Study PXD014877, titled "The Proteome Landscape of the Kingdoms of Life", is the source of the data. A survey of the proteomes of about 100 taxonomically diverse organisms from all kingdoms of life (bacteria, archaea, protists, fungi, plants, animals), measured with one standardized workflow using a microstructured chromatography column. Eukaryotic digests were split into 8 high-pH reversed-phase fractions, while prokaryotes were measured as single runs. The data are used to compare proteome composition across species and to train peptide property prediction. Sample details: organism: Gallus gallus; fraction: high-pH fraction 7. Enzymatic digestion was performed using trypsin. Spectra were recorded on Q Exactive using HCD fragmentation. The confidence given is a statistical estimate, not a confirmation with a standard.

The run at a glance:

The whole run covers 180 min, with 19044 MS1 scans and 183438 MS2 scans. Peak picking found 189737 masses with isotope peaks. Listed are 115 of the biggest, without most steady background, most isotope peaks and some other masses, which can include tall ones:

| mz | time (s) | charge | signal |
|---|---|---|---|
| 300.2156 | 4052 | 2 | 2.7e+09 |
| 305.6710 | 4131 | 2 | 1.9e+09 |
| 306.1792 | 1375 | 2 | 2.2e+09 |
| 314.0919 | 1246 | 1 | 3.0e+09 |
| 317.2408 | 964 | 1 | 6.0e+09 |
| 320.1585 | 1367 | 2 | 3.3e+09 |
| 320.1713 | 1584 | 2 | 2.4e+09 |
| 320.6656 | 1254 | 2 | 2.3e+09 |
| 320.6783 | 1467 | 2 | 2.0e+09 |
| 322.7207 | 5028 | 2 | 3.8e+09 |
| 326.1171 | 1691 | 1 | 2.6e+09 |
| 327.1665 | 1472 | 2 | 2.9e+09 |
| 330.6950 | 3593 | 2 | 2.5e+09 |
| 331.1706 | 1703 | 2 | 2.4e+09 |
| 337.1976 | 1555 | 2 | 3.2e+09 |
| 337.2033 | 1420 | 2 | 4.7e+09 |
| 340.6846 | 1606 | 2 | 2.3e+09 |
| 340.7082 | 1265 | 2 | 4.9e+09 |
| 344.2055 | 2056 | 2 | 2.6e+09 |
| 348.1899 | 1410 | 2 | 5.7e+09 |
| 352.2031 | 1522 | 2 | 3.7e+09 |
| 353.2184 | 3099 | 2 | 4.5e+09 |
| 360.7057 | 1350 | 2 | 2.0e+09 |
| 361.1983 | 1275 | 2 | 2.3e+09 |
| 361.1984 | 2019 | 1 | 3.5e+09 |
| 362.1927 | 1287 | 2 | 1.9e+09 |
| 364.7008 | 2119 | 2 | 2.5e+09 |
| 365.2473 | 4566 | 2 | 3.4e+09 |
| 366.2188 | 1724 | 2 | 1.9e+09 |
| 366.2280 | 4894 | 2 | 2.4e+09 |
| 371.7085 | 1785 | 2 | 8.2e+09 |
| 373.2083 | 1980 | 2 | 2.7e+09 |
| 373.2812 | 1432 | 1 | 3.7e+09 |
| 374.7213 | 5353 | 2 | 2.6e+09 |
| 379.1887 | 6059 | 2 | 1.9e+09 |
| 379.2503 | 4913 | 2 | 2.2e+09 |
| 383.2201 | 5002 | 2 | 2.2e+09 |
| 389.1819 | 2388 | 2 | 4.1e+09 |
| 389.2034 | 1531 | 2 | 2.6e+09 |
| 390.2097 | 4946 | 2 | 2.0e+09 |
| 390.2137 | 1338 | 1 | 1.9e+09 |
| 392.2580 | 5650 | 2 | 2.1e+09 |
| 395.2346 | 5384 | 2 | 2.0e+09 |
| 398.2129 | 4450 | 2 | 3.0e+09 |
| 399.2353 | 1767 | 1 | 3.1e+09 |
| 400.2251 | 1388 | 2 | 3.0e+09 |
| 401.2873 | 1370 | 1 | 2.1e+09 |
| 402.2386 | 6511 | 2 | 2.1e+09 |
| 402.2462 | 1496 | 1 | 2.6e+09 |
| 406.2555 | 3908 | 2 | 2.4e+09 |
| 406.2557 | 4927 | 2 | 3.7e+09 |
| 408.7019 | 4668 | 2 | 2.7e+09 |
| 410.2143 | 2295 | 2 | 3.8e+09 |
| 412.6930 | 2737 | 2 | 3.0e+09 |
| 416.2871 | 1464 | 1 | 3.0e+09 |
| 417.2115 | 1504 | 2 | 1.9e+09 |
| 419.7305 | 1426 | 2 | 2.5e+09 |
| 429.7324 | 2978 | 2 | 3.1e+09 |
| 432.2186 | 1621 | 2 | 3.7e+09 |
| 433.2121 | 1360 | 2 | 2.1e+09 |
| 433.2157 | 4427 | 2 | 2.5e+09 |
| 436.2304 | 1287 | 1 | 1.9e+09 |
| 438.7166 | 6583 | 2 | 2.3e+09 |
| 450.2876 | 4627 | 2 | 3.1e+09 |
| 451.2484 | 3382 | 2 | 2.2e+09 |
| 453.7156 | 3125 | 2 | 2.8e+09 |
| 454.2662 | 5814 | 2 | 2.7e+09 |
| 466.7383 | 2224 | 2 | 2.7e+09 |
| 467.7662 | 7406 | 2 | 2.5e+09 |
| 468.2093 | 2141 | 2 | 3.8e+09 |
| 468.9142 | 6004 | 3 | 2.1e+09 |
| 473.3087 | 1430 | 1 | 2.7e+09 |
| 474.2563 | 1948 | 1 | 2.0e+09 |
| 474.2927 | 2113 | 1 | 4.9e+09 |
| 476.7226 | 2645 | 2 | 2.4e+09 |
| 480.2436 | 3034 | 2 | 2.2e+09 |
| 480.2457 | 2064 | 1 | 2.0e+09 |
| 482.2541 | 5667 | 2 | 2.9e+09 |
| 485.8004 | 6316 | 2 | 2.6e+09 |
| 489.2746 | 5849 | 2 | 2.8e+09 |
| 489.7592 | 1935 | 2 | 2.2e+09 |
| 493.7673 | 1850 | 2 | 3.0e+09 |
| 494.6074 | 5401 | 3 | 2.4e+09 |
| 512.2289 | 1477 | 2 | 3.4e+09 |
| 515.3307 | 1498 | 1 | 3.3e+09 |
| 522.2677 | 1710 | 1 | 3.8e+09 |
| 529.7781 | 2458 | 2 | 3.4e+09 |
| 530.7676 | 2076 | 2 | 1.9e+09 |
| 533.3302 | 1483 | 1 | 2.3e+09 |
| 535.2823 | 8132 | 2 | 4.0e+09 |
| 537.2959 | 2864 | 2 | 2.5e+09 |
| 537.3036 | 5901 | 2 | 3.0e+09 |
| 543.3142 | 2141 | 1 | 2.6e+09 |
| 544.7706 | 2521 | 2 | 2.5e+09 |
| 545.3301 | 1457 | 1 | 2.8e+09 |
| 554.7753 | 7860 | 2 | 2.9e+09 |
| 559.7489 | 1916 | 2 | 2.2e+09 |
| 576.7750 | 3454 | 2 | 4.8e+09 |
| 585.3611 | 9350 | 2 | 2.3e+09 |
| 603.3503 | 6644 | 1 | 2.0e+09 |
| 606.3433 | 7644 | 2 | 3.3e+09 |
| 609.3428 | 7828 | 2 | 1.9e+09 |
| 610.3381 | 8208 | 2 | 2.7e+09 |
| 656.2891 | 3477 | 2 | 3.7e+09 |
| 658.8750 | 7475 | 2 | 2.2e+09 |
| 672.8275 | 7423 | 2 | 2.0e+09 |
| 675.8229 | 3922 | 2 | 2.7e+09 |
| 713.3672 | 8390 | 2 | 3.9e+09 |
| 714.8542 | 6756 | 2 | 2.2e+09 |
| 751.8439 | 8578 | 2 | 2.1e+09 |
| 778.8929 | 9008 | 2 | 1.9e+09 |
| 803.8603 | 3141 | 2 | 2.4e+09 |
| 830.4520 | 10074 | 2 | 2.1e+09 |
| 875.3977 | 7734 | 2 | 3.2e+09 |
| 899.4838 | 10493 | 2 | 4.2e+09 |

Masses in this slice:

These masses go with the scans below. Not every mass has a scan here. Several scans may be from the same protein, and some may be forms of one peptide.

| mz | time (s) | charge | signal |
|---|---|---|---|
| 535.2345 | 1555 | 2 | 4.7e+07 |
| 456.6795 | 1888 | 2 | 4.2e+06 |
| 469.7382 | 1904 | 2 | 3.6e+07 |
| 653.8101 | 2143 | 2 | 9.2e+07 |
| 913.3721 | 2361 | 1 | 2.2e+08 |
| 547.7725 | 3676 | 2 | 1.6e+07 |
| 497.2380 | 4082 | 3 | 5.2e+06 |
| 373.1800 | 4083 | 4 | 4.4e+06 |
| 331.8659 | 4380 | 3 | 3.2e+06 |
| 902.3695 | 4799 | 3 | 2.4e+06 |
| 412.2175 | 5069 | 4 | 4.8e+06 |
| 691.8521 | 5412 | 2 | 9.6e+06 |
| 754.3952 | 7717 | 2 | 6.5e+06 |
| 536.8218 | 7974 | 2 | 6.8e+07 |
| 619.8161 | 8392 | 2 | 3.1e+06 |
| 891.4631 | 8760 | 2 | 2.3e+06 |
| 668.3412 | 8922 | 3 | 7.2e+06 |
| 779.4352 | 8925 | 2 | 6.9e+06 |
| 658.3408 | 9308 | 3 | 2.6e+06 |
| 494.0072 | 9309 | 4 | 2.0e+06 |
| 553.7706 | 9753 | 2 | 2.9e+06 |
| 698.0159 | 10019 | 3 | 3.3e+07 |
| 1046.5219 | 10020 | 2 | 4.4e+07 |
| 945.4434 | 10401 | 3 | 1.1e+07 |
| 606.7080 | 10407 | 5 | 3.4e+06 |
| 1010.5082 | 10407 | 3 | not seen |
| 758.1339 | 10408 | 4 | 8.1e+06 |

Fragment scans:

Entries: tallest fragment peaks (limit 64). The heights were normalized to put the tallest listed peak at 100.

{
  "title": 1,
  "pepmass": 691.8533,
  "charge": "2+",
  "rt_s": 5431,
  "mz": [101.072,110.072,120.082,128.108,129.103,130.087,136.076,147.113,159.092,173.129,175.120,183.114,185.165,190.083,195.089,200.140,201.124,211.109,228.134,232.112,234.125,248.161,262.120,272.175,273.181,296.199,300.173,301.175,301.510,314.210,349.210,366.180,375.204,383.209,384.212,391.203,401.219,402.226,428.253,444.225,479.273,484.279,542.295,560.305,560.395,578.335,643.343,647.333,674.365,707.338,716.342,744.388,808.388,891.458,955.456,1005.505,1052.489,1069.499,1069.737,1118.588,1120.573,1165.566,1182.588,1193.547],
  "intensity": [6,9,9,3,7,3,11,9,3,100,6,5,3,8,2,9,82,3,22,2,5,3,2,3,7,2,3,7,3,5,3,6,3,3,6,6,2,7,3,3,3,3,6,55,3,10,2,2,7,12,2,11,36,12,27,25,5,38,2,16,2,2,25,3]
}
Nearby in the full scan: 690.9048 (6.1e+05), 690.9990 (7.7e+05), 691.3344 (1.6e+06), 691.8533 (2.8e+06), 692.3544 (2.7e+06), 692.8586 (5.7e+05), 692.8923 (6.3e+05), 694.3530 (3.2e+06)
Peaks accounted for:
mz,ion
147.11,y1+
248.16,y2+
349.21,y3+
560.31,y5+
707.34,y6+
808.39,y7+
955.46,y8+
1069.50,y9+
1182.59,y10+
201.12,b2+
314.21,b3+
428.25,b4+
129.10,y1-H2O+
130.09,y1-NH3+
542.30,y5-H2O+
643.34,y6-CH4SO+
744.39,y7-CH4SO+
891.46,y8-CH4SO+
1005.51,y9-CH4SO+
1118.59,y10-CH4SO+
1165.57,y10-NH3+
183.11,b2-H2O+
296.20,b3-H2O+
173.13,a2+
200.14,internal-IN-CO
228.13,internal-IN
234.13,internal-NF-CO
262.12,internal-NF
375.20,internal-INF
120.08,imm F
Best match: TVINFTM(ox)PNTTK
Conf.: almost certain
Protein: Probable ATP-dependent RNA helicase DDX27 (DDX27, A0A8V0YNF9)

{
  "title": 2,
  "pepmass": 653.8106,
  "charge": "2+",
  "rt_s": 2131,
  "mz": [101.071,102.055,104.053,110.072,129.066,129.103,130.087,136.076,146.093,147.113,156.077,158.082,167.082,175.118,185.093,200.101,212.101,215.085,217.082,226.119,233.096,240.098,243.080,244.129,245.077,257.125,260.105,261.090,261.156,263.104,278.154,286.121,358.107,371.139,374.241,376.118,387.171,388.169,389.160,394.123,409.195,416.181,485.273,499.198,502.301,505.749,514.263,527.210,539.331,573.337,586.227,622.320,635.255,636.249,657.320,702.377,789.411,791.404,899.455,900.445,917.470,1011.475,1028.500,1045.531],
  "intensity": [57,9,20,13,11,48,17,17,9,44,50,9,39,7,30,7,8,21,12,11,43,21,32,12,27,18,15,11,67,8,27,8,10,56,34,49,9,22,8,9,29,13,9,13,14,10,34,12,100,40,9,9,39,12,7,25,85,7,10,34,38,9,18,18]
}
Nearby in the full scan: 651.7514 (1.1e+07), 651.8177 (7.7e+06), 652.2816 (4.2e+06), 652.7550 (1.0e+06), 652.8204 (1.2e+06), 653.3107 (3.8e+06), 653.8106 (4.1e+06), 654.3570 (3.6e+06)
Peaks accounted for:
mz,ion
147.11,y1+
261.16,y2+
374.24,y3+
502.30,y4+
573.34,y5+
702.38,y6+
789.41,y7+
917.47,y8+
1045.53,y9+
261.09,b2+
129.10,y1-H2O+
130.09,y1-NH3+
244.13,y2-NH3+
485.27,y4-NH3+
899.46,y8-H2O+
900.45,y8-NH3+
1028.50,y9-NH3+
514.26,y9-H2O++
243.08,b2-H2O+
371.14,b3-H2O+
499.20,b4-H2O+
586.23,b5-H2O+
102.06,a1+
233.10,a2+
200.10,internal-AQ
217.08,internal-SE
257.13,internal-QQ
260.11,internal-MQ
416.18,internal-QSEA
101.07,imm Q
104.05,imm M
Best match: EMQQSEAQINK selected as M+1
Conf.: almost certain
Protein: Probable ATP-dependent RNA helicase DDX27 (DDX27, A0A8V0YNF9)

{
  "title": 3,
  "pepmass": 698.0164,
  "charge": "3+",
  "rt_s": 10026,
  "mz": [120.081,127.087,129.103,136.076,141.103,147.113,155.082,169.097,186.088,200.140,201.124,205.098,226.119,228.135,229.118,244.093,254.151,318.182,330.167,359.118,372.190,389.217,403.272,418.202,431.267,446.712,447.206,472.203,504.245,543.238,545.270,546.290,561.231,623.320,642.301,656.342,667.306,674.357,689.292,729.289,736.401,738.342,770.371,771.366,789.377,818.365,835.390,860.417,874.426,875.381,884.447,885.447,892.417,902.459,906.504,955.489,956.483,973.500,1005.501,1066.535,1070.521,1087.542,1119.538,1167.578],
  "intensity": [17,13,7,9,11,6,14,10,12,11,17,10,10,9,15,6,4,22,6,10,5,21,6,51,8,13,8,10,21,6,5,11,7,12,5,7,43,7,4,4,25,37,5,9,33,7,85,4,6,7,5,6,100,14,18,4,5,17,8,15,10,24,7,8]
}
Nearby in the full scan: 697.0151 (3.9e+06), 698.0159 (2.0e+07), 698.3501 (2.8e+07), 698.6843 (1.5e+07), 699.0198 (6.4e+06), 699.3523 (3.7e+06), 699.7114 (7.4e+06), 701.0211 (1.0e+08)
Peaks accounted for:
mz,ion
147.11,y1+
389.22,y3+
504.25,y4+
667.31,y5+
738.34,y6+
835.39,y7+
418.20,y7++
892.42,y8+
446.71,y8++
1005.50,y9+
1119.54,y10+
205.10,b2+
318.18,b3+
431.27,b4+
546.29,b5+
674.36,b6+
789.38,b7+
902.46,b8+
973.50,b9+
1087.54,b10+
129.10,y1-H2O+
372.19,y3-NH3+
818.37,y7-NH3+
875.38,y8-NH3+
656.34,b6-H2O+
771.37,b7-H2O+
884.45,b8-H2O+
885.45,b8-NH3+
955.49,b9-H2O+
956.48,b9-NH3+
1070.52,b10-NH3+
403.27,a4+
127.09,internal-GP-CO
141.10,internal-PA-CO
155.08,internal-GP
169.10,internal-PA
186.09,internal-AN
200.14,internal-NI-CO
201.12,internal-LD-CO
226.12,internal-GPA
228.14,internal-NI
229.12,internal-LD
244.09,internal-DQ
359.12,internal-DQD
472.20,internal-LDQD
561.23,internal-PAYDN
689.29,internal-PAYDNQ
120.08,imm F
136.08,imm Y
Best match: FGLLDQDLANIGPAYDNQK
Conf.: almost certain
Protein: Set1/Ash2 histone methyltransferase complex subunit ASH2 (ASH2L, A0A8V0Z4L1)

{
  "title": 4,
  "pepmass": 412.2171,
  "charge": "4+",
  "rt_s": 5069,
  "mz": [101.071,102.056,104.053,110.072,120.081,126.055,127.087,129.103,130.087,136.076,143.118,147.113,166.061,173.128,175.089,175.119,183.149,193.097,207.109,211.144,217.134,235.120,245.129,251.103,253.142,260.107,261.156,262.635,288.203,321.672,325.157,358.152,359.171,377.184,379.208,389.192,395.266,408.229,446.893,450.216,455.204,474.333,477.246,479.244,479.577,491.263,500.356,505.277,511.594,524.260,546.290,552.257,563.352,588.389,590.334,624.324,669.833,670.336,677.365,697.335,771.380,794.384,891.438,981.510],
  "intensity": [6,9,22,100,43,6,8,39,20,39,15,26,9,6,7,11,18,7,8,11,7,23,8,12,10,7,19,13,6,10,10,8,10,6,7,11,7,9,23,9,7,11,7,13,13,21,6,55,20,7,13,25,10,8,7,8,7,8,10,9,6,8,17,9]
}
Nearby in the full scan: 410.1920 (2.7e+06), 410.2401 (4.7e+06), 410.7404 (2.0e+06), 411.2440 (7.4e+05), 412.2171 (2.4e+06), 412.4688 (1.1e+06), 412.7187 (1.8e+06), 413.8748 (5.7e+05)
Peaks accounted for:
mz,ion
147.11,y1+
261.16,y2+
408.23,y3+
505.28,y4+
253.14,y4++
321.67,y5++
771.38,y6+
981.51,y8+
491.26,y8++
669.83,y11++
446.89,y11+++
479.24,y12+++
511.59,y13+++
211.14,b2+
129.10,y1-H2O+
130.09,y1-NH3+
377.18,y6-H2O++
183.15,a2+
217.13,internal-PF-CO
235.12,internal-PH
245.13,internal-PF
358.15,internal-HGY
359.17,internal-PFN
389.19,internal-PPHG
455.20,internal-PHGY
477.25,internal-PLEH
552.26,internal-PPHGY
102.06,imm E
110.07,imm H
120.08,imm F
136.08,imm Y
479.58,y12+++ isotope
670.34,y11++ isotope
Best match: LPPHGYPLEHPFNK
Conf.: almost certain
Protein: Set1/Ash2 histone methyltransferase complex subunit ASH2 (ASH2L, A0A8V0Z4L1) (or a close relative)

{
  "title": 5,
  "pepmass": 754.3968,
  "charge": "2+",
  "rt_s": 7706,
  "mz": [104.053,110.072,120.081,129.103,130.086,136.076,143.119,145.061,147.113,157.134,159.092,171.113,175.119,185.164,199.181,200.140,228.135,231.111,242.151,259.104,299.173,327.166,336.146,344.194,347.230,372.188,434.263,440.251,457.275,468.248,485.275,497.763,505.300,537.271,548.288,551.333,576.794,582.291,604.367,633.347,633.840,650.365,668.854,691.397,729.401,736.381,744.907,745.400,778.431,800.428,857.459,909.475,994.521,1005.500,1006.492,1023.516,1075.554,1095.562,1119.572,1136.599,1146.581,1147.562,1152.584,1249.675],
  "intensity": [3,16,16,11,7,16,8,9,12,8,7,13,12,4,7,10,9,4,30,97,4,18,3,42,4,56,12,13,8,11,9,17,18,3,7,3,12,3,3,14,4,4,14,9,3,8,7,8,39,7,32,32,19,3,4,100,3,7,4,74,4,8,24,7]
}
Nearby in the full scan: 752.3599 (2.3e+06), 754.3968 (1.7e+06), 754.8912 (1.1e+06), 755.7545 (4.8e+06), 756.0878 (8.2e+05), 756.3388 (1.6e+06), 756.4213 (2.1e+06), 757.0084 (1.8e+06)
Peaks accounted for:
mz,ion
147.11,y1+
347.23,y3+
434.26,y4+
505.30,y5+
604.37,y6+
691.40,y7+
778.43,y8+
909.48,y9+
1023.52,y10+
1136.60,y11+
1249.68,y12+
145.06,b2+
259.10,b3+
372.19,b4+
485.28,b5+
129.10,y1-H2O+
130.09,y1-NH3+
1005.50,y10-H2O+
1006.49,y10-NH3+
1119.57,y11-NH3+
468.25,b5-NH3+
582.29,b6-NH3+
231.11,a3+
344.19,a4+
457.28,a5+
143.12,internal-VA-CO
171.11,internal-VA
200.14,internal-NI-CO
228.14,internal-NI
104.05,imm M
Best match: SGNIINMSSVASSIK
Conf.: highly likely
Protein: Dehydrogenase/reductase SDR family member 6 (BDH2, A0A8V0YS74)

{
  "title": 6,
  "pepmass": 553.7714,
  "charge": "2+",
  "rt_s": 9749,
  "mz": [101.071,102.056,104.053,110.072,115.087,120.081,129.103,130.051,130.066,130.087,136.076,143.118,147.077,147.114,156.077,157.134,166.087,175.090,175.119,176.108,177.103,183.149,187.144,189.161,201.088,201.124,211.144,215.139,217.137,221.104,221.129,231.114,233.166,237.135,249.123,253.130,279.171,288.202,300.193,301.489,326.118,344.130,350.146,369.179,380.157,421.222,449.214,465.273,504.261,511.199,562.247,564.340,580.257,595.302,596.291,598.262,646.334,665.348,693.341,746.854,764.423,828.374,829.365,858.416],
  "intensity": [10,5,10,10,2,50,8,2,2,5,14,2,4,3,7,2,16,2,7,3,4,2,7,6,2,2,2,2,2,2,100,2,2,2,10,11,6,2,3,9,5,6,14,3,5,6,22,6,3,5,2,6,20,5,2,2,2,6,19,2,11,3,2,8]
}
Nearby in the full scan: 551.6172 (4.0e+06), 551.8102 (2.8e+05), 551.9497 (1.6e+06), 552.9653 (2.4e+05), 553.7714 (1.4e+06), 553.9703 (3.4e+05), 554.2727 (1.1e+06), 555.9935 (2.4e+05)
Peaks accounted for:
mz,ion
166.09,y1+
279.17,y2+
646.33,y5+
858.42,y7+
249.12,b2+
598.26,b5+
828.37,b7+
231.11,b2-H2O+
580.26,b5-H2O+
221.13,a2+
237.14,internal-HV
350.15,internal-PDH
449.21,internal-PDHV
693.34,internal-PDHVML
104.05,imm M
110.07,imm H
120.08,imm F
Best match: TFPDHVMLF
Conf.: highly likely
Protein: Probable ATP-dependent RNA helicase DDX27 (DDX27, A0A8V0YNF9)

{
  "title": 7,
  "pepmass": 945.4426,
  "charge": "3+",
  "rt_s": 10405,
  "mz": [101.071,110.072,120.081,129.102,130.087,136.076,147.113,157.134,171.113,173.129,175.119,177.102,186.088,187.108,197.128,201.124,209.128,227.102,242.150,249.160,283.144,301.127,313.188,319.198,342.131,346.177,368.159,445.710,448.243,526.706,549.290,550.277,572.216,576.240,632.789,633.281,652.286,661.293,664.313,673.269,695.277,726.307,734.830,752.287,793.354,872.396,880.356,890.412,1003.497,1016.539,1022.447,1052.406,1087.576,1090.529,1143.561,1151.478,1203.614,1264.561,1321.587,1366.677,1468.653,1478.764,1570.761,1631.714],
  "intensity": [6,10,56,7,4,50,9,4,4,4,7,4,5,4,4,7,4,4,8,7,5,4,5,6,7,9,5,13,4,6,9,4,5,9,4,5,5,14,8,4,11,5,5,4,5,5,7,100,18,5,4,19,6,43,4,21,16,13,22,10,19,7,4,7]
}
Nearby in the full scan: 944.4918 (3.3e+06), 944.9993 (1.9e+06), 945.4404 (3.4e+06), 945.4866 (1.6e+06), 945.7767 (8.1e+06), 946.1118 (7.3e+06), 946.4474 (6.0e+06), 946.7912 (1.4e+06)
Peaks accounted for:
mz,ion
147.11,y1+
319.20,y3+
448.24,y4+
549.29,y5+
664.31,y6+
793.35,y7+
890.41,y8+
445.71,y8++
1003.50,y9+
1090.53,y10+
1203.61,y11+
1366.68,y12+
1570.76,y14+
301.13,b2+
695.28,b6+
880.36,b8+
1052.41,b10+
526.71,b10++
1151.48,b11+
576.24,b11++
1264.56,b12+
632.79,b12++
1321.59,b13+
661.29,b13++
1468.65,b14+
734.83,b14++
1631.71,b15+
129.10,y1-H2O+
130.09,y1-NH3+
201.12,y2-NH3+
872.40,y8-H2O+
1143.56,y21-NH3++
652.29,b13-H2O++
726.31,b14-NH3++
171.11,internal-LG
186.09,internal-GQ
227.10,internal-PE
342.13,internal-PED
368.16,internal-GFY
673.27,internal-PEDTET
101.07,imm Q
110.07,imm H
120.08,imm F
136.08,imm Y
Best match: HYSSGYGQGDVLGFYISLPEDTETAK
Conf.: almost certain
Protein: Set1/Ash2 histone methyltransferase complex subunit ASH2 (ASH2L, A0A8V0Z4L1)

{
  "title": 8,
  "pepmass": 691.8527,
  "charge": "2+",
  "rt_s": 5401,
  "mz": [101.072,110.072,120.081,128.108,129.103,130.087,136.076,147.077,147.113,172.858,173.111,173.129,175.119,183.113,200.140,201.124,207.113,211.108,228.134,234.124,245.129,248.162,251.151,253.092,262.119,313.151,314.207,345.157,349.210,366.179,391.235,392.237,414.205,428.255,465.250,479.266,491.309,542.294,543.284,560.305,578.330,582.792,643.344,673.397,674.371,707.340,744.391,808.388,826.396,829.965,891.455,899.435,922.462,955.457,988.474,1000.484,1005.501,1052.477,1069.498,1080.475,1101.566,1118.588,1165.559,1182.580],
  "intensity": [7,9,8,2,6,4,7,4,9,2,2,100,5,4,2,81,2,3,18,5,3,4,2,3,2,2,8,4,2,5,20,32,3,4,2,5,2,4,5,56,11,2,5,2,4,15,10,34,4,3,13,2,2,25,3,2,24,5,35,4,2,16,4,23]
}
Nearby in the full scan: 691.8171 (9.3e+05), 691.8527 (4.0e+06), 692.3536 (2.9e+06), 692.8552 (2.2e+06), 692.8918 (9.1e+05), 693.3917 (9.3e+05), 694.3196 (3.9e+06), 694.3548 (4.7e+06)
Same precursor as scan 1. Shared peaks include that scan's y2+, y3+, y5+, y6+, y7+, y8+, y9+ and y10+.
Peaks accounted for:
mz,ion
147.11,y1+
248.16,y2+
349.21,y3+
560.31,y5+
707.34,y6+
808.39,y7+
955.46,y8+
1069.50,y9+
1182.58,y10+
201.12,b2+
314.21,b3+
428.26,b4+
129.10,y1-H2O+
130.09,y1-NH3+
542.29,y5-H2O+
643.34,y6-CH4SO+
744.39,y7-CH4SO+
891.46,y8-CH4SO+
1005.50,y9-CH4SO+
1052.48,y9-NH3+
1118.59,y10-CH4SO+
1165.56,y10-NH3+
582.79,y10-H2O++
183.11,b2-H2O+
173.13,a2+
200.14,internal-IN-CO
228.13,internal-IN
234.12,internal-NF-CO
262.12,internal-NF
313.15,internal-PNT
120.08,imm F
Best match: TVINFTM(ox)PNTTK
Conf.: almost certain
Protein: Probable ATP-dependent RNA helicase DDX27 (DDX27, A0A8V0YNF9)

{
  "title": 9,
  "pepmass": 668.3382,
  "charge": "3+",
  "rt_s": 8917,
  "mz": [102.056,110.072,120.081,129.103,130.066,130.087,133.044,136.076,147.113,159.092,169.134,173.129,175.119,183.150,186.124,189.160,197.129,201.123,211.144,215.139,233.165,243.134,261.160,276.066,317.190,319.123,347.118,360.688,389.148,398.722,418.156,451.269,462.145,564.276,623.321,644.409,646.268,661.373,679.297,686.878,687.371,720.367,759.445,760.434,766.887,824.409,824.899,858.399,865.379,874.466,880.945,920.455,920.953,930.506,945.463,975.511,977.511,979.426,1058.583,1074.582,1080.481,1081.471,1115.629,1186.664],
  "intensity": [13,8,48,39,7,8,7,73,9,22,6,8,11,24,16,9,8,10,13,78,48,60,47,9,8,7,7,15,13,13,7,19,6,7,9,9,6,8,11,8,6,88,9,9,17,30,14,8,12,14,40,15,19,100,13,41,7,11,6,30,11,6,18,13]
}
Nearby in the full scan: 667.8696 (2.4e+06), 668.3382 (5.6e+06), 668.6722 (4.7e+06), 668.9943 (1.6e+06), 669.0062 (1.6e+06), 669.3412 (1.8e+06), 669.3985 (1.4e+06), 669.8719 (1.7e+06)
Peaks accounted for:
mz,ion
175.12,y1+
451.27,y3+
623.32,y5+
720.37,y6+
360.69,y6++
930.51,y8+
1115.63,y10+
1186.66,y11+
686.88,y12++
766.89,y13++
824.41,y14++
880.95,y15++
945.46,y16++
243.13,b2+
824.90,b15-NH3++
215.14,a2+
183.15,internal-PI-CO
186.12,internal-GK
211.14,internal-PI
276.07,internal-DC(cam)
319.12,internal-C(cam)W-CO
347.12,internal-C(cam)W
389.15,internal-LDC(cam)
418.16,internal-C(cam)WA
462.15,internal-DC(cam)W
102.06,imm E
133.04,imm C(cam)
136.08,imm Y
159.09,imm W
Best match: LELDC(cam)WAGKPIPGDLYR
Conf.: almost certain
Protein: Set1/Ash2 histone methyltransferase complex subunit ASH2 (ASH2L, A0A8V0Z4L1)

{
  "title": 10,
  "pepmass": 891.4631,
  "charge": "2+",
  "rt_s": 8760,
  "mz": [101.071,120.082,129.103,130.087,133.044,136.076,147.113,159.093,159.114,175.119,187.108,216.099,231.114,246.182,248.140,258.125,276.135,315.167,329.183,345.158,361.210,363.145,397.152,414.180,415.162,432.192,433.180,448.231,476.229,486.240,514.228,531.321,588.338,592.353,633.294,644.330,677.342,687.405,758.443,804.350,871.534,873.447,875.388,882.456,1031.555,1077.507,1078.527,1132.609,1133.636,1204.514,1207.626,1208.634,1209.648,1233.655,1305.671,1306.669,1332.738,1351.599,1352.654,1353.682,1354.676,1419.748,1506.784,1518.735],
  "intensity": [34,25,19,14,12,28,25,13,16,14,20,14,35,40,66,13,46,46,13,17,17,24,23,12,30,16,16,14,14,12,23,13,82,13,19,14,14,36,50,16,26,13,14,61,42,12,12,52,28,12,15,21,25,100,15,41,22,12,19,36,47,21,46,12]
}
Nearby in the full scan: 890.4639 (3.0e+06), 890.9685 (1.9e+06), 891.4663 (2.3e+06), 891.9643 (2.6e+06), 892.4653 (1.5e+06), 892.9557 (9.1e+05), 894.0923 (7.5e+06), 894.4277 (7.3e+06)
Peaks accounted for:
mz,ion
147.11,y1+
246.18,y2+
361.21,y3+
531.32,y5+
588.34,y6+
687.41,y7+
758.44,y8+
871.53,y9+
1031.56,y10+
1132.61,y11+
1233.66,y12+
1332.74,y13+
1419.75,y14+
1506.78,y15+
276.14,b2+
129.10,y1-H2O+
130.09,y1-NH3+
258.13,b2-H2O+
345.16,b3-H2O+
432.19,b4-H2O+
433.18,b4-NH3+
633.29,b6-NH3+
1077.51,b10-H2O+
1518.74,b15-H2O+
101.07,a1+
248.14,a2+
882.46,p-H2O++
159.11,internal-SV-CO
187.11,internal-SV
120.08,imm F
133.04,imm C(cam)
Best match: QFSSVTTC(cam)LAVGGLDVK
Conf.: almost certain
Protein: Probable ATP-dependent RNA helicase DDX27 (DDX27, A0A8V0YNF9)

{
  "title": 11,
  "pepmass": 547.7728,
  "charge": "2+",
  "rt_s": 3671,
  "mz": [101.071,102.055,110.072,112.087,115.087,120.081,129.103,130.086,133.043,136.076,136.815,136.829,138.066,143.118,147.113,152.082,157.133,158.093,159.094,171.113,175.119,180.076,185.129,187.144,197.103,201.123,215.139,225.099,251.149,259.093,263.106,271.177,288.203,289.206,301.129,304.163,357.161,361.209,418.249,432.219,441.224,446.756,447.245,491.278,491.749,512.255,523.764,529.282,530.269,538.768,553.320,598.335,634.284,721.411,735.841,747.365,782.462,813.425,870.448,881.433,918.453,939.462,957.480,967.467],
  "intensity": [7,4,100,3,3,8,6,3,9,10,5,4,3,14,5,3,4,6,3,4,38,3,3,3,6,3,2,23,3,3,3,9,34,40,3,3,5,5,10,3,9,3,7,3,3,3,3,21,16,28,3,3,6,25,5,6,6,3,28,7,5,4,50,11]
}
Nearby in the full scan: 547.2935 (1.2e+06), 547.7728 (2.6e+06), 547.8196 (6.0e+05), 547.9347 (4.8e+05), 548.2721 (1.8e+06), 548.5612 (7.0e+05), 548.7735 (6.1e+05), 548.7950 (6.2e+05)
Peaks accounted for:
mz,ion
175.12,y1+
288.20,y2+
598.34,y4+
813.43,y6+
870.45,y7+
957.48,y8+
225.10,b2+
158.09,y1-NH3+
271.18,y2-NH3+
418.25,y3-NH3+
939.46,y8-H2O+
197.10,a2+
538.77,p-H2O++
110.07,imm H
112.09,imm R-NH3
120.08,imm F
136.08,imm Y
Best match: HSGNTYFLR
Conf.: almost certain
Protein: Set1/Ash2 histone methyltransferase complex subunit ASH2 (ASH2L, A0A8V0Z4L1)

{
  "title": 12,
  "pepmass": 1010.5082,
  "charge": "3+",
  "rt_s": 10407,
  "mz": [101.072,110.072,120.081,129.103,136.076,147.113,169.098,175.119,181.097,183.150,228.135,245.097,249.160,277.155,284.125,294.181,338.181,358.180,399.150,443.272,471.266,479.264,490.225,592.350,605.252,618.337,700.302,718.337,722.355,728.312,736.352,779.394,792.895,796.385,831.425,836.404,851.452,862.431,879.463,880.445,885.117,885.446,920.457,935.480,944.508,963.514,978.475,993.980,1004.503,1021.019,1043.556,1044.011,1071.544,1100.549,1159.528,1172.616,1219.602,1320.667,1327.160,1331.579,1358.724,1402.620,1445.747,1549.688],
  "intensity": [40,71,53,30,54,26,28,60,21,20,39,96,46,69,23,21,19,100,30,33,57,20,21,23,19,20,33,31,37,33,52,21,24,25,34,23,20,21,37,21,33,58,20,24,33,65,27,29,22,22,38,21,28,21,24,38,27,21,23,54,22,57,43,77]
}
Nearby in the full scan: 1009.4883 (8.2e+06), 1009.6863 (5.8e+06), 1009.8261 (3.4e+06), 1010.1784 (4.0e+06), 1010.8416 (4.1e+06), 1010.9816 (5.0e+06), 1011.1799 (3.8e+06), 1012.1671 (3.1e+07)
Peaks accounted for:
mz,ion
175.12,y1+
181.10,y3++
490.23,y4+
605.25,y5+
718.34,y6+
831.43,y7+
944.51,y8+
1043.56,y9+
1172.62,y10+
1358.72,y12+
1445.75,y13+
1219.60,y21++
479.26,b4+
592.35,b5+
1100.55,b9+
736.35,b12++
792.90,b13++
836.40,b14++
993.98,b17++
920.46,b16-H2O++
1004.50,p-H2O+++
338.18,internal-HLS
110.07,imm H
120.08,imm F
Best match: LIDHLHNC(cam)PSFHLSSVEVLILDEADR
Conf.: almost certain
Protein: Probable ATP-dependent RNA helicase DDX27 (DDX27, A0A8V0YNF9)

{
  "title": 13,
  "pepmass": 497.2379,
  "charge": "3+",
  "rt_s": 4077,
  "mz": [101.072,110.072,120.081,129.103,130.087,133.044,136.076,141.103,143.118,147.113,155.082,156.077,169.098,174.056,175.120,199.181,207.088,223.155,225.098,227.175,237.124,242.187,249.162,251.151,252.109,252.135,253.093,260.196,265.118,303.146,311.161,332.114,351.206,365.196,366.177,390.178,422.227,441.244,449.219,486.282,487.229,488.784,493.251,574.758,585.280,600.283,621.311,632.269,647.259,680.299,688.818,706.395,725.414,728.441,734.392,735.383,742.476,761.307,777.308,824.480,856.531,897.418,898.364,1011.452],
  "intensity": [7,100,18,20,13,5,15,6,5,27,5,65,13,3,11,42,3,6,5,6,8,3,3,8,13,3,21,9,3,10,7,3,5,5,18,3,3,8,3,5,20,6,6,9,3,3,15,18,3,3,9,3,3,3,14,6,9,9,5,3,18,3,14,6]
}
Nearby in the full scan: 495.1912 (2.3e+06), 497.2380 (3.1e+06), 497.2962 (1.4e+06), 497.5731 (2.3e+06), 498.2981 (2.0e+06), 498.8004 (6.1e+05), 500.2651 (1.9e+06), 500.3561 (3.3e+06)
Peaks accounted for:
mz,ion
156.08,y1+
303.15,y2+
390.18,y3+
487.23,y4+
647.26,y5+
761.31,y6+
898.36,y7+
1011.45,y8+
574.76,y9++
632.27,y10++
688.82,y11++
227.18,b2+
422.23,b7++
680.30,y11-NH3++
585.28,b10-H2O++
199.18,a2+
223.16,internal-HL-CO
225.10,internal-DH-CO
251.15,internal-HL
252.11,internal-HN
253.09,internal-DH
365.20,internal-LHN
366.18,internal-IDH
110.07,imm H
120.08,imm F
133.04,imm C(cam)
Best match: LIDHLHNC(cam)PSFH
Conf.: almost certain
Protein: Probable ATP-dependent RNA helicase DDX27 (DDX27, A0A8V0YNF9)

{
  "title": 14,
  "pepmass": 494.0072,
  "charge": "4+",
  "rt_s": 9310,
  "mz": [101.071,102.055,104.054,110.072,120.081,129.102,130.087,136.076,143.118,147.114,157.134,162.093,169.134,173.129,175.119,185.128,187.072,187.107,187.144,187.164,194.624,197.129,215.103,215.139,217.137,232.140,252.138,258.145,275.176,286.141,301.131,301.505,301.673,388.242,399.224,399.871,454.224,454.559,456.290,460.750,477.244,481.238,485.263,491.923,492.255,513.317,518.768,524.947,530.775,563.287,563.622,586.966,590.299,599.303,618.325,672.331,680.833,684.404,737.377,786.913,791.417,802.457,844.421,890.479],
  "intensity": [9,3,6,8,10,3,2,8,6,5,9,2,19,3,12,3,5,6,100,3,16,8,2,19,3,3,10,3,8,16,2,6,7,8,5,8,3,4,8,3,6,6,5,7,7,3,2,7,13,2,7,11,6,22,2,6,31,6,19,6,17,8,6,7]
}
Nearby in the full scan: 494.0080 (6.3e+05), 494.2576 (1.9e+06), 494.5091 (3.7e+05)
Peaks accounted for:
mz,ion
175.12,y1+
388.24,y3+
194.62,y3++
130.09,y3+++
252.14,y4++
301.67,y5++
481.24,y8++
530.78,y9++
599.30,y10++
399.87,y10+++
680.83,y11++
454.22,y11+++
737.38,y12++
491.92,y12+++
786.91,y13++
524.95,y13+++
844.42,y14++
563.29,y14+++
586.97,y15+++
215.14,b2+
485.26,y4-H2O+
590.30,y10-H2O++
672.33,y11-NH3++
197.13,b2-H2O+
187.14,a2+
157.13,internal-LA-CO
185.13,internal-LA
187.07,internal-AD
187.11,internal-DV-CO
215.10,internal-DV
286.14,internal-ADV
301.13,internal-YH
399.22,internal-LADV
102.06,imm E
110.07,imm H
136.08,imm Y
492.26,y12+++ isotope
Best match: TLADVLYHVETEVDGRR
Conf.: almost certain
Protein: Set1/Ash2 histone methyltransferase complex subunit ASH2 (ASH2L, A0A8V0Z4L1)

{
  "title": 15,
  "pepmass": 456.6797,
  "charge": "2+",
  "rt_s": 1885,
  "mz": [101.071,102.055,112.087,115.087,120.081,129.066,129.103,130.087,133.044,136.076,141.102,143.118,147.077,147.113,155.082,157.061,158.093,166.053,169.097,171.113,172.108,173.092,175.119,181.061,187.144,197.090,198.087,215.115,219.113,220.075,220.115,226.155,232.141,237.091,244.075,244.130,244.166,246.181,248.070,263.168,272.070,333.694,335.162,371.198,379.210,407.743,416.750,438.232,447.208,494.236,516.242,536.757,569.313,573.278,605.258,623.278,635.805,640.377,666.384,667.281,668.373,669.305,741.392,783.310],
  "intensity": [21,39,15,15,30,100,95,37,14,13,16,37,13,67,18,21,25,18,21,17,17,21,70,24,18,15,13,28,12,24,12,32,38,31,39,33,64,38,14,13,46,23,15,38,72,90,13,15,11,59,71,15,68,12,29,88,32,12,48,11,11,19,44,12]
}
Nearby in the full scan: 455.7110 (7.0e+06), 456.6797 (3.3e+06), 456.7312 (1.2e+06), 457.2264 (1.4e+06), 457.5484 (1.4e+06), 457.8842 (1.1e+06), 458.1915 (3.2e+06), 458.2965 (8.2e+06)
Peaks accounted for:
mz,ion
175.12,y1+
232.14,y2+
379.21,y3+
494.24,y4+
623.28,y5+
783.31,y6+
158.09,y1-NH3+
215.12,y2-NH3+
272.07,b2-H2O+
102.06,a1+
112.09,imm R-NH3
120.08,imm F
133.04,imm C(cam)
Best match: EC(cam)EDFGR
Conf.: almost certain
Protein: Probable ATP-dependent RNA helicase DDX27 (DDX27, A0A8V0YNF9)

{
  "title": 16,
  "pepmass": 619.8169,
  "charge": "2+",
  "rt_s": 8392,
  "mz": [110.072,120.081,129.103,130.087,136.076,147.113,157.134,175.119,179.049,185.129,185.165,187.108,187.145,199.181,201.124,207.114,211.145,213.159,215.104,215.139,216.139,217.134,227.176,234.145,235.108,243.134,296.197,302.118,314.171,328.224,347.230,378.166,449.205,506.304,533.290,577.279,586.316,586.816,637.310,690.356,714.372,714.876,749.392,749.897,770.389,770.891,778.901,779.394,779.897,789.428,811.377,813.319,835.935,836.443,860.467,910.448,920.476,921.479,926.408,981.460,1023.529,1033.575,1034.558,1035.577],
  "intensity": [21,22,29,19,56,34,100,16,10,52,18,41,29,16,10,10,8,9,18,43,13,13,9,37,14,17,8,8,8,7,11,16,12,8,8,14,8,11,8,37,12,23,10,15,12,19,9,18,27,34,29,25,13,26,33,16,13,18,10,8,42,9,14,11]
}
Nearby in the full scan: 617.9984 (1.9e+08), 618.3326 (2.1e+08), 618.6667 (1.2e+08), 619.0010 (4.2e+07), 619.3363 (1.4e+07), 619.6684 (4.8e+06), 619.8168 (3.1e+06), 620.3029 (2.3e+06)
Peaks accounted for:
mz,ion
175.12,y1+
577.28,y4+
690.36,y5+
789.43,y6+
860.47,y7+
1023.53,y8+
215.10,b2+
378.17,b3+
449.21,b4+
187.11,a2+
136.08,imm Y
Best match: DVYAVLC(cam)LER selected as M+1
Conf.: almost certain
Protein: Probable ATP-dependent RNA helicase DDX27 (DDX27, A0A8V0YNF9)

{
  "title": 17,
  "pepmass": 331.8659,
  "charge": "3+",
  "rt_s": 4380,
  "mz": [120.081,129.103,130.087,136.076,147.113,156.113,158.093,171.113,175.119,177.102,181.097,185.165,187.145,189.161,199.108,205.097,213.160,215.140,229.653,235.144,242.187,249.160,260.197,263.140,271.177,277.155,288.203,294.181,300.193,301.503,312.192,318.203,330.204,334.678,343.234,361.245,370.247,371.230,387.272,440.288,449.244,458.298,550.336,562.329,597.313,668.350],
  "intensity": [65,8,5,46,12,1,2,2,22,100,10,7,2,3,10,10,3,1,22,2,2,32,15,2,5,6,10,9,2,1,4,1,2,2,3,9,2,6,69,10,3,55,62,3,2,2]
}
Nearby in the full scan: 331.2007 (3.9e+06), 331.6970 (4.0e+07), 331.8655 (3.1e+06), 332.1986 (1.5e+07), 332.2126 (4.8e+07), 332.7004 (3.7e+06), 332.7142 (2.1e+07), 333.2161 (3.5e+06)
Peaks accounted for:
mz,ion
175.12,y1+
597.31,y4+
668.35,y5+
334.68,y5++
213.16,b2+
158.09,y1-NH3+
185.17,a2+
Best match: VLLALH(cam)DR
Conf.: less likely
Protein: Set1/Ash2 histone methyltransferase complex subunit ASH2 (ASH2L, A0A8V0Z4L1) (or a close relative), if the peptide is right

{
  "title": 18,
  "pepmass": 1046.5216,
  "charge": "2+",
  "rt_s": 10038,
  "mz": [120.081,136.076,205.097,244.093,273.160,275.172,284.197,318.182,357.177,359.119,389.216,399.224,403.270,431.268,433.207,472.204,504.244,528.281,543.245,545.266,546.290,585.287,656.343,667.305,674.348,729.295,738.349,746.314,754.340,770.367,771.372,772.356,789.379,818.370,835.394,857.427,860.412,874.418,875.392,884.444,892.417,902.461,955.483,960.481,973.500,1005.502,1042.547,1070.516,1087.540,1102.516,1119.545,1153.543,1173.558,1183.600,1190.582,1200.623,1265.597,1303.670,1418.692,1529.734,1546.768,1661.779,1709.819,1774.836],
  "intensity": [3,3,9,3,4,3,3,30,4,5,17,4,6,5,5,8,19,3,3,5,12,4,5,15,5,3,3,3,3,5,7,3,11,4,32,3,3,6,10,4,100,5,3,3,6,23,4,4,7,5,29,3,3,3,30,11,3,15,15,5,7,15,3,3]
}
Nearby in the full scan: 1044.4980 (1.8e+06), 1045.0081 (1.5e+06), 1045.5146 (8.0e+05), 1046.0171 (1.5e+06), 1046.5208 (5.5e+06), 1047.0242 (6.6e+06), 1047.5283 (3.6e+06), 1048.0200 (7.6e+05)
The same neutral mass as scan 3, in a different charge state and at about the same time. The peaks in common include scan 3's y3+, y4+, y5+, y6+, y7+, y8+, y9+ and y10+.
Peaks accounted for:
mz,ion
275.17,y2+
389.22,y3+
504.24,y4+
667.31,y5+
738.35,y6+
835.39,y7+
892.42,y8+
1005.50,y9+
1119.55,y10+
1190.58,y11+
1303.67,y12+
1418.69,y13+
1546.77,y14+
1661.78,y15+
205.10,b2+
318.18,b3+
431.27,b4+
546.29,b5+
674.35,b6+
789.38,b7+
902.46,b8+
973.50,b9+
1087.54,b10+
1200.62,b11+
818.37,y7-NH3+
874.42,y8-H2O+
875.39,y8-NH3+
1102.52,y10-NH3+
1173.56,y11-NH3+
1529.73,y14-NH3+
528.28,b5-H2O+
656.34,b6-H2O+
771.37,b7-H2O+
772.36,b7-NH3+
884.44,b8-H2O+
955.48,b9-H2O+
1070.52,b10-NH3+
1183.60,b11-NH3+
403.27,a4+
244.09,internal-DQ
284.20,internal-GLL
357.18,internal-LDQ
359.12,internal-DQD
399.22,internal-GLLD
472.20,internal-LDQD
120.08,imm F
136.08,imm Y
Best match: FGLLDQDLANIGPAYDNQK
Conf.: almost certain
Protein: Set1/Ash2 histone methyltransferase complex subunit ASH2 (ASH2L, A0A8V0Z4L1)

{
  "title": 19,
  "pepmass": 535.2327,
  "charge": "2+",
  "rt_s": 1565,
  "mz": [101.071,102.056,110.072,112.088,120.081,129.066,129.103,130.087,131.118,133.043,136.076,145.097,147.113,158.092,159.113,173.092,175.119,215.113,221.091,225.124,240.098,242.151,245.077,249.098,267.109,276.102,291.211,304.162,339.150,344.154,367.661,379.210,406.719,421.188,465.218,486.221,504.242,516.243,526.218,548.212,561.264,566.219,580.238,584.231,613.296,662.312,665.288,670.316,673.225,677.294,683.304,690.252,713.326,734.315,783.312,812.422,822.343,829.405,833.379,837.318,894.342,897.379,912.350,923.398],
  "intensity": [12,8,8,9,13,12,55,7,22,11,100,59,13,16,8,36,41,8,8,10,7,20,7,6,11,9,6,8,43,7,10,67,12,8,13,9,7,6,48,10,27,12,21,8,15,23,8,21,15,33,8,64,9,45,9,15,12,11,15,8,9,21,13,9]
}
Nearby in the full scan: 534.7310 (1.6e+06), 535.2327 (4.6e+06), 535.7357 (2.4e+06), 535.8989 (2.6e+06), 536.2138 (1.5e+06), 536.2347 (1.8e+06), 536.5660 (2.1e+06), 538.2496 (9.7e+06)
Peaks accounted for:
mz,ion
175.12,y1+
379.21,y3+
783.31,y6+
912.35,y7+
690.25,b5+
837.32,b6+
894.34,b7+
158.09,y1-NH3+
215.11,y2-NH3+
673.23,b5-NH3+
526.22,p-NH3++
102.06,imm E
112.09,imm R-NH3
120.08,imm F
133.04,imm C(cam)
Best match: REC(cam)EDFGR selected as M+1
Conf.: almost certain
Protein: Probable ATP-dependent RNA helicase DDX27 (DDX27, A0A8V0YNF9)

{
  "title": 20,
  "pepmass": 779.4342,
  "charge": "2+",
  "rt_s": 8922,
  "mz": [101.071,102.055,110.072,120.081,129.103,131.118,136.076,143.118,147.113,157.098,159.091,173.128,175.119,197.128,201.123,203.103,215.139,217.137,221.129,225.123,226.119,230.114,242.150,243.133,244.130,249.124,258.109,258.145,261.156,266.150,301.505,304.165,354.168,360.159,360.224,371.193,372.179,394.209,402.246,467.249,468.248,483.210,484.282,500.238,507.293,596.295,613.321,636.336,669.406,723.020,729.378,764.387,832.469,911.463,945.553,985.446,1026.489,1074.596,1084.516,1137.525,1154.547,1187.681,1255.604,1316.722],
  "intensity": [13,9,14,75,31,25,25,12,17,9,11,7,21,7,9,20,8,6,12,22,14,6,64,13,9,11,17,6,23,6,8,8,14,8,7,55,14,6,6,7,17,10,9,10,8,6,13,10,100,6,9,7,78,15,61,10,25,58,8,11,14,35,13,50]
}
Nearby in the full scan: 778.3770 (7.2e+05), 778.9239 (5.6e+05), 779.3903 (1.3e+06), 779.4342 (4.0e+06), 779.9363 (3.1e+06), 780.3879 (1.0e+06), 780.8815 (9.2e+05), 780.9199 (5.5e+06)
Peaks accounted for:
mz,ion
175.12,y1+
402.25,y3+
669.41,y6+
832.47,y7+
945.55,y8+
1074.60,y9+
1187.68,y10+
1316.72,y11+
242.15,b2+
371.19,b3+
484.28,b4+
613.32,b5+
225.12,b2-NH3+
354.17,b3-NH3+
467.25,b4-NH3+
596.30,b5-NH3+
215.14,internal-EL-CO
230.11,internal-QE-CO
243.13,internal-EL
258.11,internal-QE
372.18,internal-ELE
500.24,internal-QELE
101.07,imm Q
102.06,imm E
136.08,imm Y
Best match: LQELEIYPGIQVR
Conf.: almost certain
Protein: Dehydrogenase/reductase SDR family member 6 (BDH2, A0A8V0YS74)

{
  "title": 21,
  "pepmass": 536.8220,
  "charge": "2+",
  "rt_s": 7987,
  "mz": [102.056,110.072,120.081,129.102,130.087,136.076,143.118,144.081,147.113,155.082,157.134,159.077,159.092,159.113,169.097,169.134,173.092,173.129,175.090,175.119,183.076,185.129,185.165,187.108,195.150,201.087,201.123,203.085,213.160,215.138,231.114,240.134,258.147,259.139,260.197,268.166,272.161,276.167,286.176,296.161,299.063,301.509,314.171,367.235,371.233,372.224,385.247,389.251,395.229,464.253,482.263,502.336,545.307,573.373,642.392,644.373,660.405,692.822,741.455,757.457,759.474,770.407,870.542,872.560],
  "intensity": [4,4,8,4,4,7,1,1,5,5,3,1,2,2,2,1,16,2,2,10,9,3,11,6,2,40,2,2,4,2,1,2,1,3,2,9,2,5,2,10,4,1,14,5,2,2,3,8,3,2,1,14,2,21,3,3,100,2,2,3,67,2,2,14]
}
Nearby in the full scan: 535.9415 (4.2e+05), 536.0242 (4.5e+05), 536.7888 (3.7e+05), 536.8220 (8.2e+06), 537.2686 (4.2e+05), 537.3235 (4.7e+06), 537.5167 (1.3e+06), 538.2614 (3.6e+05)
Peaks accounted for:
mz,ion
175.12,y1+
276.17,y2+
389.25,y3+
502.34,y4+
573.37,y5+
660.41,y6+
759.47,y7+
872.56,y8+
201.09,b2+
314.17,b3+
259.14,y2-NH3+
372.22,y3-NH3+
642.39,y6-H2O+
371.23,y7-H2O++
183.08,b2-H2O+
296.16,b3-H2O+
395.23,b4-H2O+
482.26,b5-H2O+
102.06,a1+
173.09,a2+
286.18,a3+
157.13,internal-AI-CO
159.08,internal-SA
159.11,internal-VS-CO
169.10,internal-VS-H2O
185.13,internal-AI
185.17,internal-IV-CO
187.11,internal-VS
213.16,internal-IV
215.14,internal-LT
240.13,internal-VSA-H2O
258.15,internal-VSA
272.16,internal-SAL
385.25,internal-SALL
Best match: EAIVSALLTR
Conf.: almost certain
Protein: Probable ATP-dependent RNA helicase DDX27 (DDX27, A0A8V0YNF9)

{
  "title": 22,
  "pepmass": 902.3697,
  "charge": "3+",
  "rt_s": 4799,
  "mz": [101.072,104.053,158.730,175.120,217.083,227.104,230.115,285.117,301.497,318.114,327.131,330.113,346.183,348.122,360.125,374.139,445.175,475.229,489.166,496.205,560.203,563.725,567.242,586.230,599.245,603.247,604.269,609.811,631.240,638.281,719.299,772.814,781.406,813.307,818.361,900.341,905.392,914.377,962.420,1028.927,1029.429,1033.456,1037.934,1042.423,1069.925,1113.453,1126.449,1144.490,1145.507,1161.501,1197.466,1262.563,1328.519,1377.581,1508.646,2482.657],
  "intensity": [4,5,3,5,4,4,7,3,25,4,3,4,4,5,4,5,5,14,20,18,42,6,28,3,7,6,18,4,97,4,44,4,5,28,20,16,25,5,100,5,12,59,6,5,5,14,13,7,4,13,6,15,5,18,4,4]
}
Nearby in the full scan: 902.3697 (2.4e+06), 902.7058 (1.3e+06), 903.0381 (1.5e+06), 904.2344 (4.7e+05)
Peaks accounted for:
mz,ion
175.12,y1+
346.18,y3+
475.23,y4+
604.27,y5+
719.30,y6+
818.36,y7+
905.39,y8+
962.42,y9+
1033.46,y10+
1161.50,y11+
1262.56,y12+
1377.58,y13+
1508.65,y14+
1037.93,y20++
360.13,b3+
489.17,b4+
560.20,b5+
631.24,b6+
900.34,b9+
1126.45,b11+
1197.47,b12+
1328.52,b13+
1144.49,y11-NH3+
1028.93,y20-H2O++
1029.43,y20-NH3++
496.21,b5-CH4SO+
567.24,b6-CH4SO+
603.25,a6+
217.08,internal-DT
227.10,internal-PE
230.12,internal-TQ
318.11,internal-AMD
330.11,internal-M(ox)EA-H2O
348.12,internal-M(ox)EA
374.14,internal-PM(ox)E
445.18,internal-PM(ox)EA
101.07,imm Q
104.05,imm M
Best match: DPM(ox)EAAPDGPEAMDTQAGSVDEENGR
Conf.: almost certain
Protein: Set1/Ash2 histone methyltransferase complex subunit ASH2 (ASH2L, A0A8V0Z4L1)

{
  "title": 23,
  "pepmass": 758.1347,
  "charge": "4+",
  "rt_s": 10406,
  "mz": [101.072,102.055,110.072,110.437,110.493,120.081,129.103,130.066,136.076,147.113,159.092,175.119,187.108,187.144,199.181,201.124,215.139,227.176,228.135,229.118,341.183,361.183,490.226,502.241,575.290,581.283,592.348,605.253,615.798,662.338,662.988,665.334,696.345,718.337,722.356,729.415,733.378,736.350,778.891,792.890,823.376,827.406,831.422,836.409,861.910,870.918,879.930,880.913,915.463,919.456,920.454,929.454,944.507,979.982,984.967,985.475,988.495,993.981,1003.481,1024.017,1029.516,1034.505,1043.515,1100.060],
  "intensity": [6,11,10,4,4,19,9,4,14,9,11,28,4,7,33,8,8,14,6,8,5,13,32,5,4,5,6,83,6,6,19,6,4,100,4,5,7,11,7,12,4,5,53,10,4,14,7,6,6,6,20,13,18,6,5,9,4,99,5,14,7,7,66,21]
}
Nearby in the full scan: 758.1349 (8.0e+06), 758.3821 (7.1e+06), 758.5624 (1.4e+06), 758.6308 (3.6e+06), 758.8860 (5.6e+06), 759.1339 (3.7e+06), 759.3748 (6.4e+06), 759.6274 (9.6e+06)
The same neutral mass as scan 12, in a different charge state and at about the same time. Recurring here: that scan's b14++, b17++, y1+, y4+, y5+, y6+, y7+ and y8+.
Peaks accounted for:
mz,ion
175.12,y1+
361.18,y3+
490.23,y4+
605.25,y5+
718.34,y6+
831.42,y7+
944.51,y8+
227.18,b2+
592.35,b5+
1003.48,b8+
502.24,b8++
736.35,b12++
792.89,b13++
836.41,b14++
879.93,b15++
929.45,b16++
993.98,b17++
662.99,b17+++
1043.52,b18++
1100.06,b19++
985.48,b8-H2O+
827.41,b14-H2O++
870.92,b15-H2O++
920.45,b16-H2O++
984.97,b17-H2O++
1034.51,b18-H2O++
199.18,a2+
187.11,internal-SV
201.12,internal-LS
229.12,internal-ID
102.06,imm E
110.07,imm H
120.08,imm F
Best match: LIDHLHNC(cam)PSFHLSSVEVLILDEADR
Conf.: almost certain
Protein: Probable ATP-dependent RNA helicase DDX27 (DDX27, A0A8V0YNF9)

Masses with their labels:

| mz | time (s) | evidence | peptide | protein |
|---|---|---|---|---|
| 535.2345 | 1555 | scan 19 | REC(cam)EDFGR selected as M+1 | DDX27 |
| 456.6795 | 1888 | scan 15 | EC(cam)EDFGR | DDX27 |
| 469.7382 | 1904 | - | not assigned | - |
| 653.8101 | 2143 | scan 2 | EMQQSEAQINK selected as M+1 | DDX27 |
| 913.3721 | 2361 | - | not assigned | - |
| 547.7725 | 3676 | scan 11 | HSGNTYFLR | ASH2L |
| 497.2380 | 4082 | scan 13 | LIDHLHNC(cam)PSFH | DDX27 |
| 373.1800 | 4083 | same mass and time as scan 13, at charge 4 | LIDHLHNC(cam)PSFH | DDX27 |
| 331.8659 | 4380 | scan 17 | VLLALH(cam)DR (only a guess) | ASH2L (or a close relative), if the peptide is right |
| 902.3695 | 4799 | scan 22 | DPM(ox)EAAPDGPEAMDTQAGSVDEENGR | ASH2L |
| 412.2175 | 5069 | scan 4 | LPPHGYPLEHPFNK | ASH2L (or a close relative) |
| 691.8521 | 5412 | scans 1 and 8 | TVINFTM(ox)PNTTK | DDX27 |
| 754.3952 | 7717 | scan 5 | SGNIINMSSVASSIK | BDH2 |
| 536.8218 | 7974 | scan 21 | EAIVSALLTR | DDX27 |
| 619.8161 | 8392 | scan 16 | DVYAVLC(cam)LER selected as M+1 | DDX27 |
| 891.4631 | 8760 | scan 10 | QFSSVTTC(cam)LAVGGLDVK | DDX27 |
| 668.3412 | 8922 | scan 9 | LELDC(cam)WAGKPIPGDLYR | ASH2L |
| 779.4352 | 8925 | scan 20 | LQELEIYPGIQVR | BDH2 |
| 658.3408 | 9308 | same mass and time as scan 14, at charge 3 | TLADVLYHVETEVDGRR | ASH2L |
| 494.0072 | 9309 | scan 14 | TLADVLYHVETEVDGRR | ASH2L |
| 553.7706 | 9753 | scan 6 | TFPDHVMLF | DDX27 |
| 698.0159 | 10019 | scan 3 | FGLLDQDLANIGPAYDNQK | ASH2L |
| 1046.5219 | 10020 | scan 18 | FGLLDQDLANIGPAYDNQK | ASH2L |
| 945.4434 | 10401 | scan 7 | HYSSGYGQGDVLGFYISLPEDTETAK | ASH2L |
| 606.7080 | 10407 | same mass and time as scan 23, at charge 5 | LIDHLHNC(cam)PSFHLSSVEVLILDEADR | DDX27 |
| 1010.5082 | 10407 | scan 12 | LIDHLHNC(cam)PSFHLSSVEVLILDEADR | DDX27 |
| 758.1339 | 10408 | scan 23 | LIDHLHNC(cam)PSFHLSSVEVLILDEADR | DDX27 |

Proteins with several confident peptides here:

- Scans 1, 2, 6, 8, 10, 12, 13, 15, 16, 19, 21 and 23: 10 peptides of Probable ATP-dependent RNA helicase DDX27 (DDX27, A0A8V0YNF9). These scans cover residues 145-152, 302-318, 338-363, 439-457, 522-533, 597-606 and 610-620 of its 784 residues.
- Scans 3, 4, 7, 9, 11, 14, 18 and 22: 7 peptides of Set1/Ash2 histone methyltransferase complex subunit ASH2 (ASH2L, A0A8V0Z4L1). These scans cover residues 66-91, 135-143, 237-255, 314-327, 347-363, 464-489 and 595-611 of its 617 residues. 1 of the peptides could also come from a close relative. Scan 17 may belong here too.
- Scans 5 and 20: 2 peptides of Dehydrogenase/reductase SDR family member 6 (BDH2, A0A8V0YS74). These scans cover residues 43-55 and 125-139 of its 278 residues.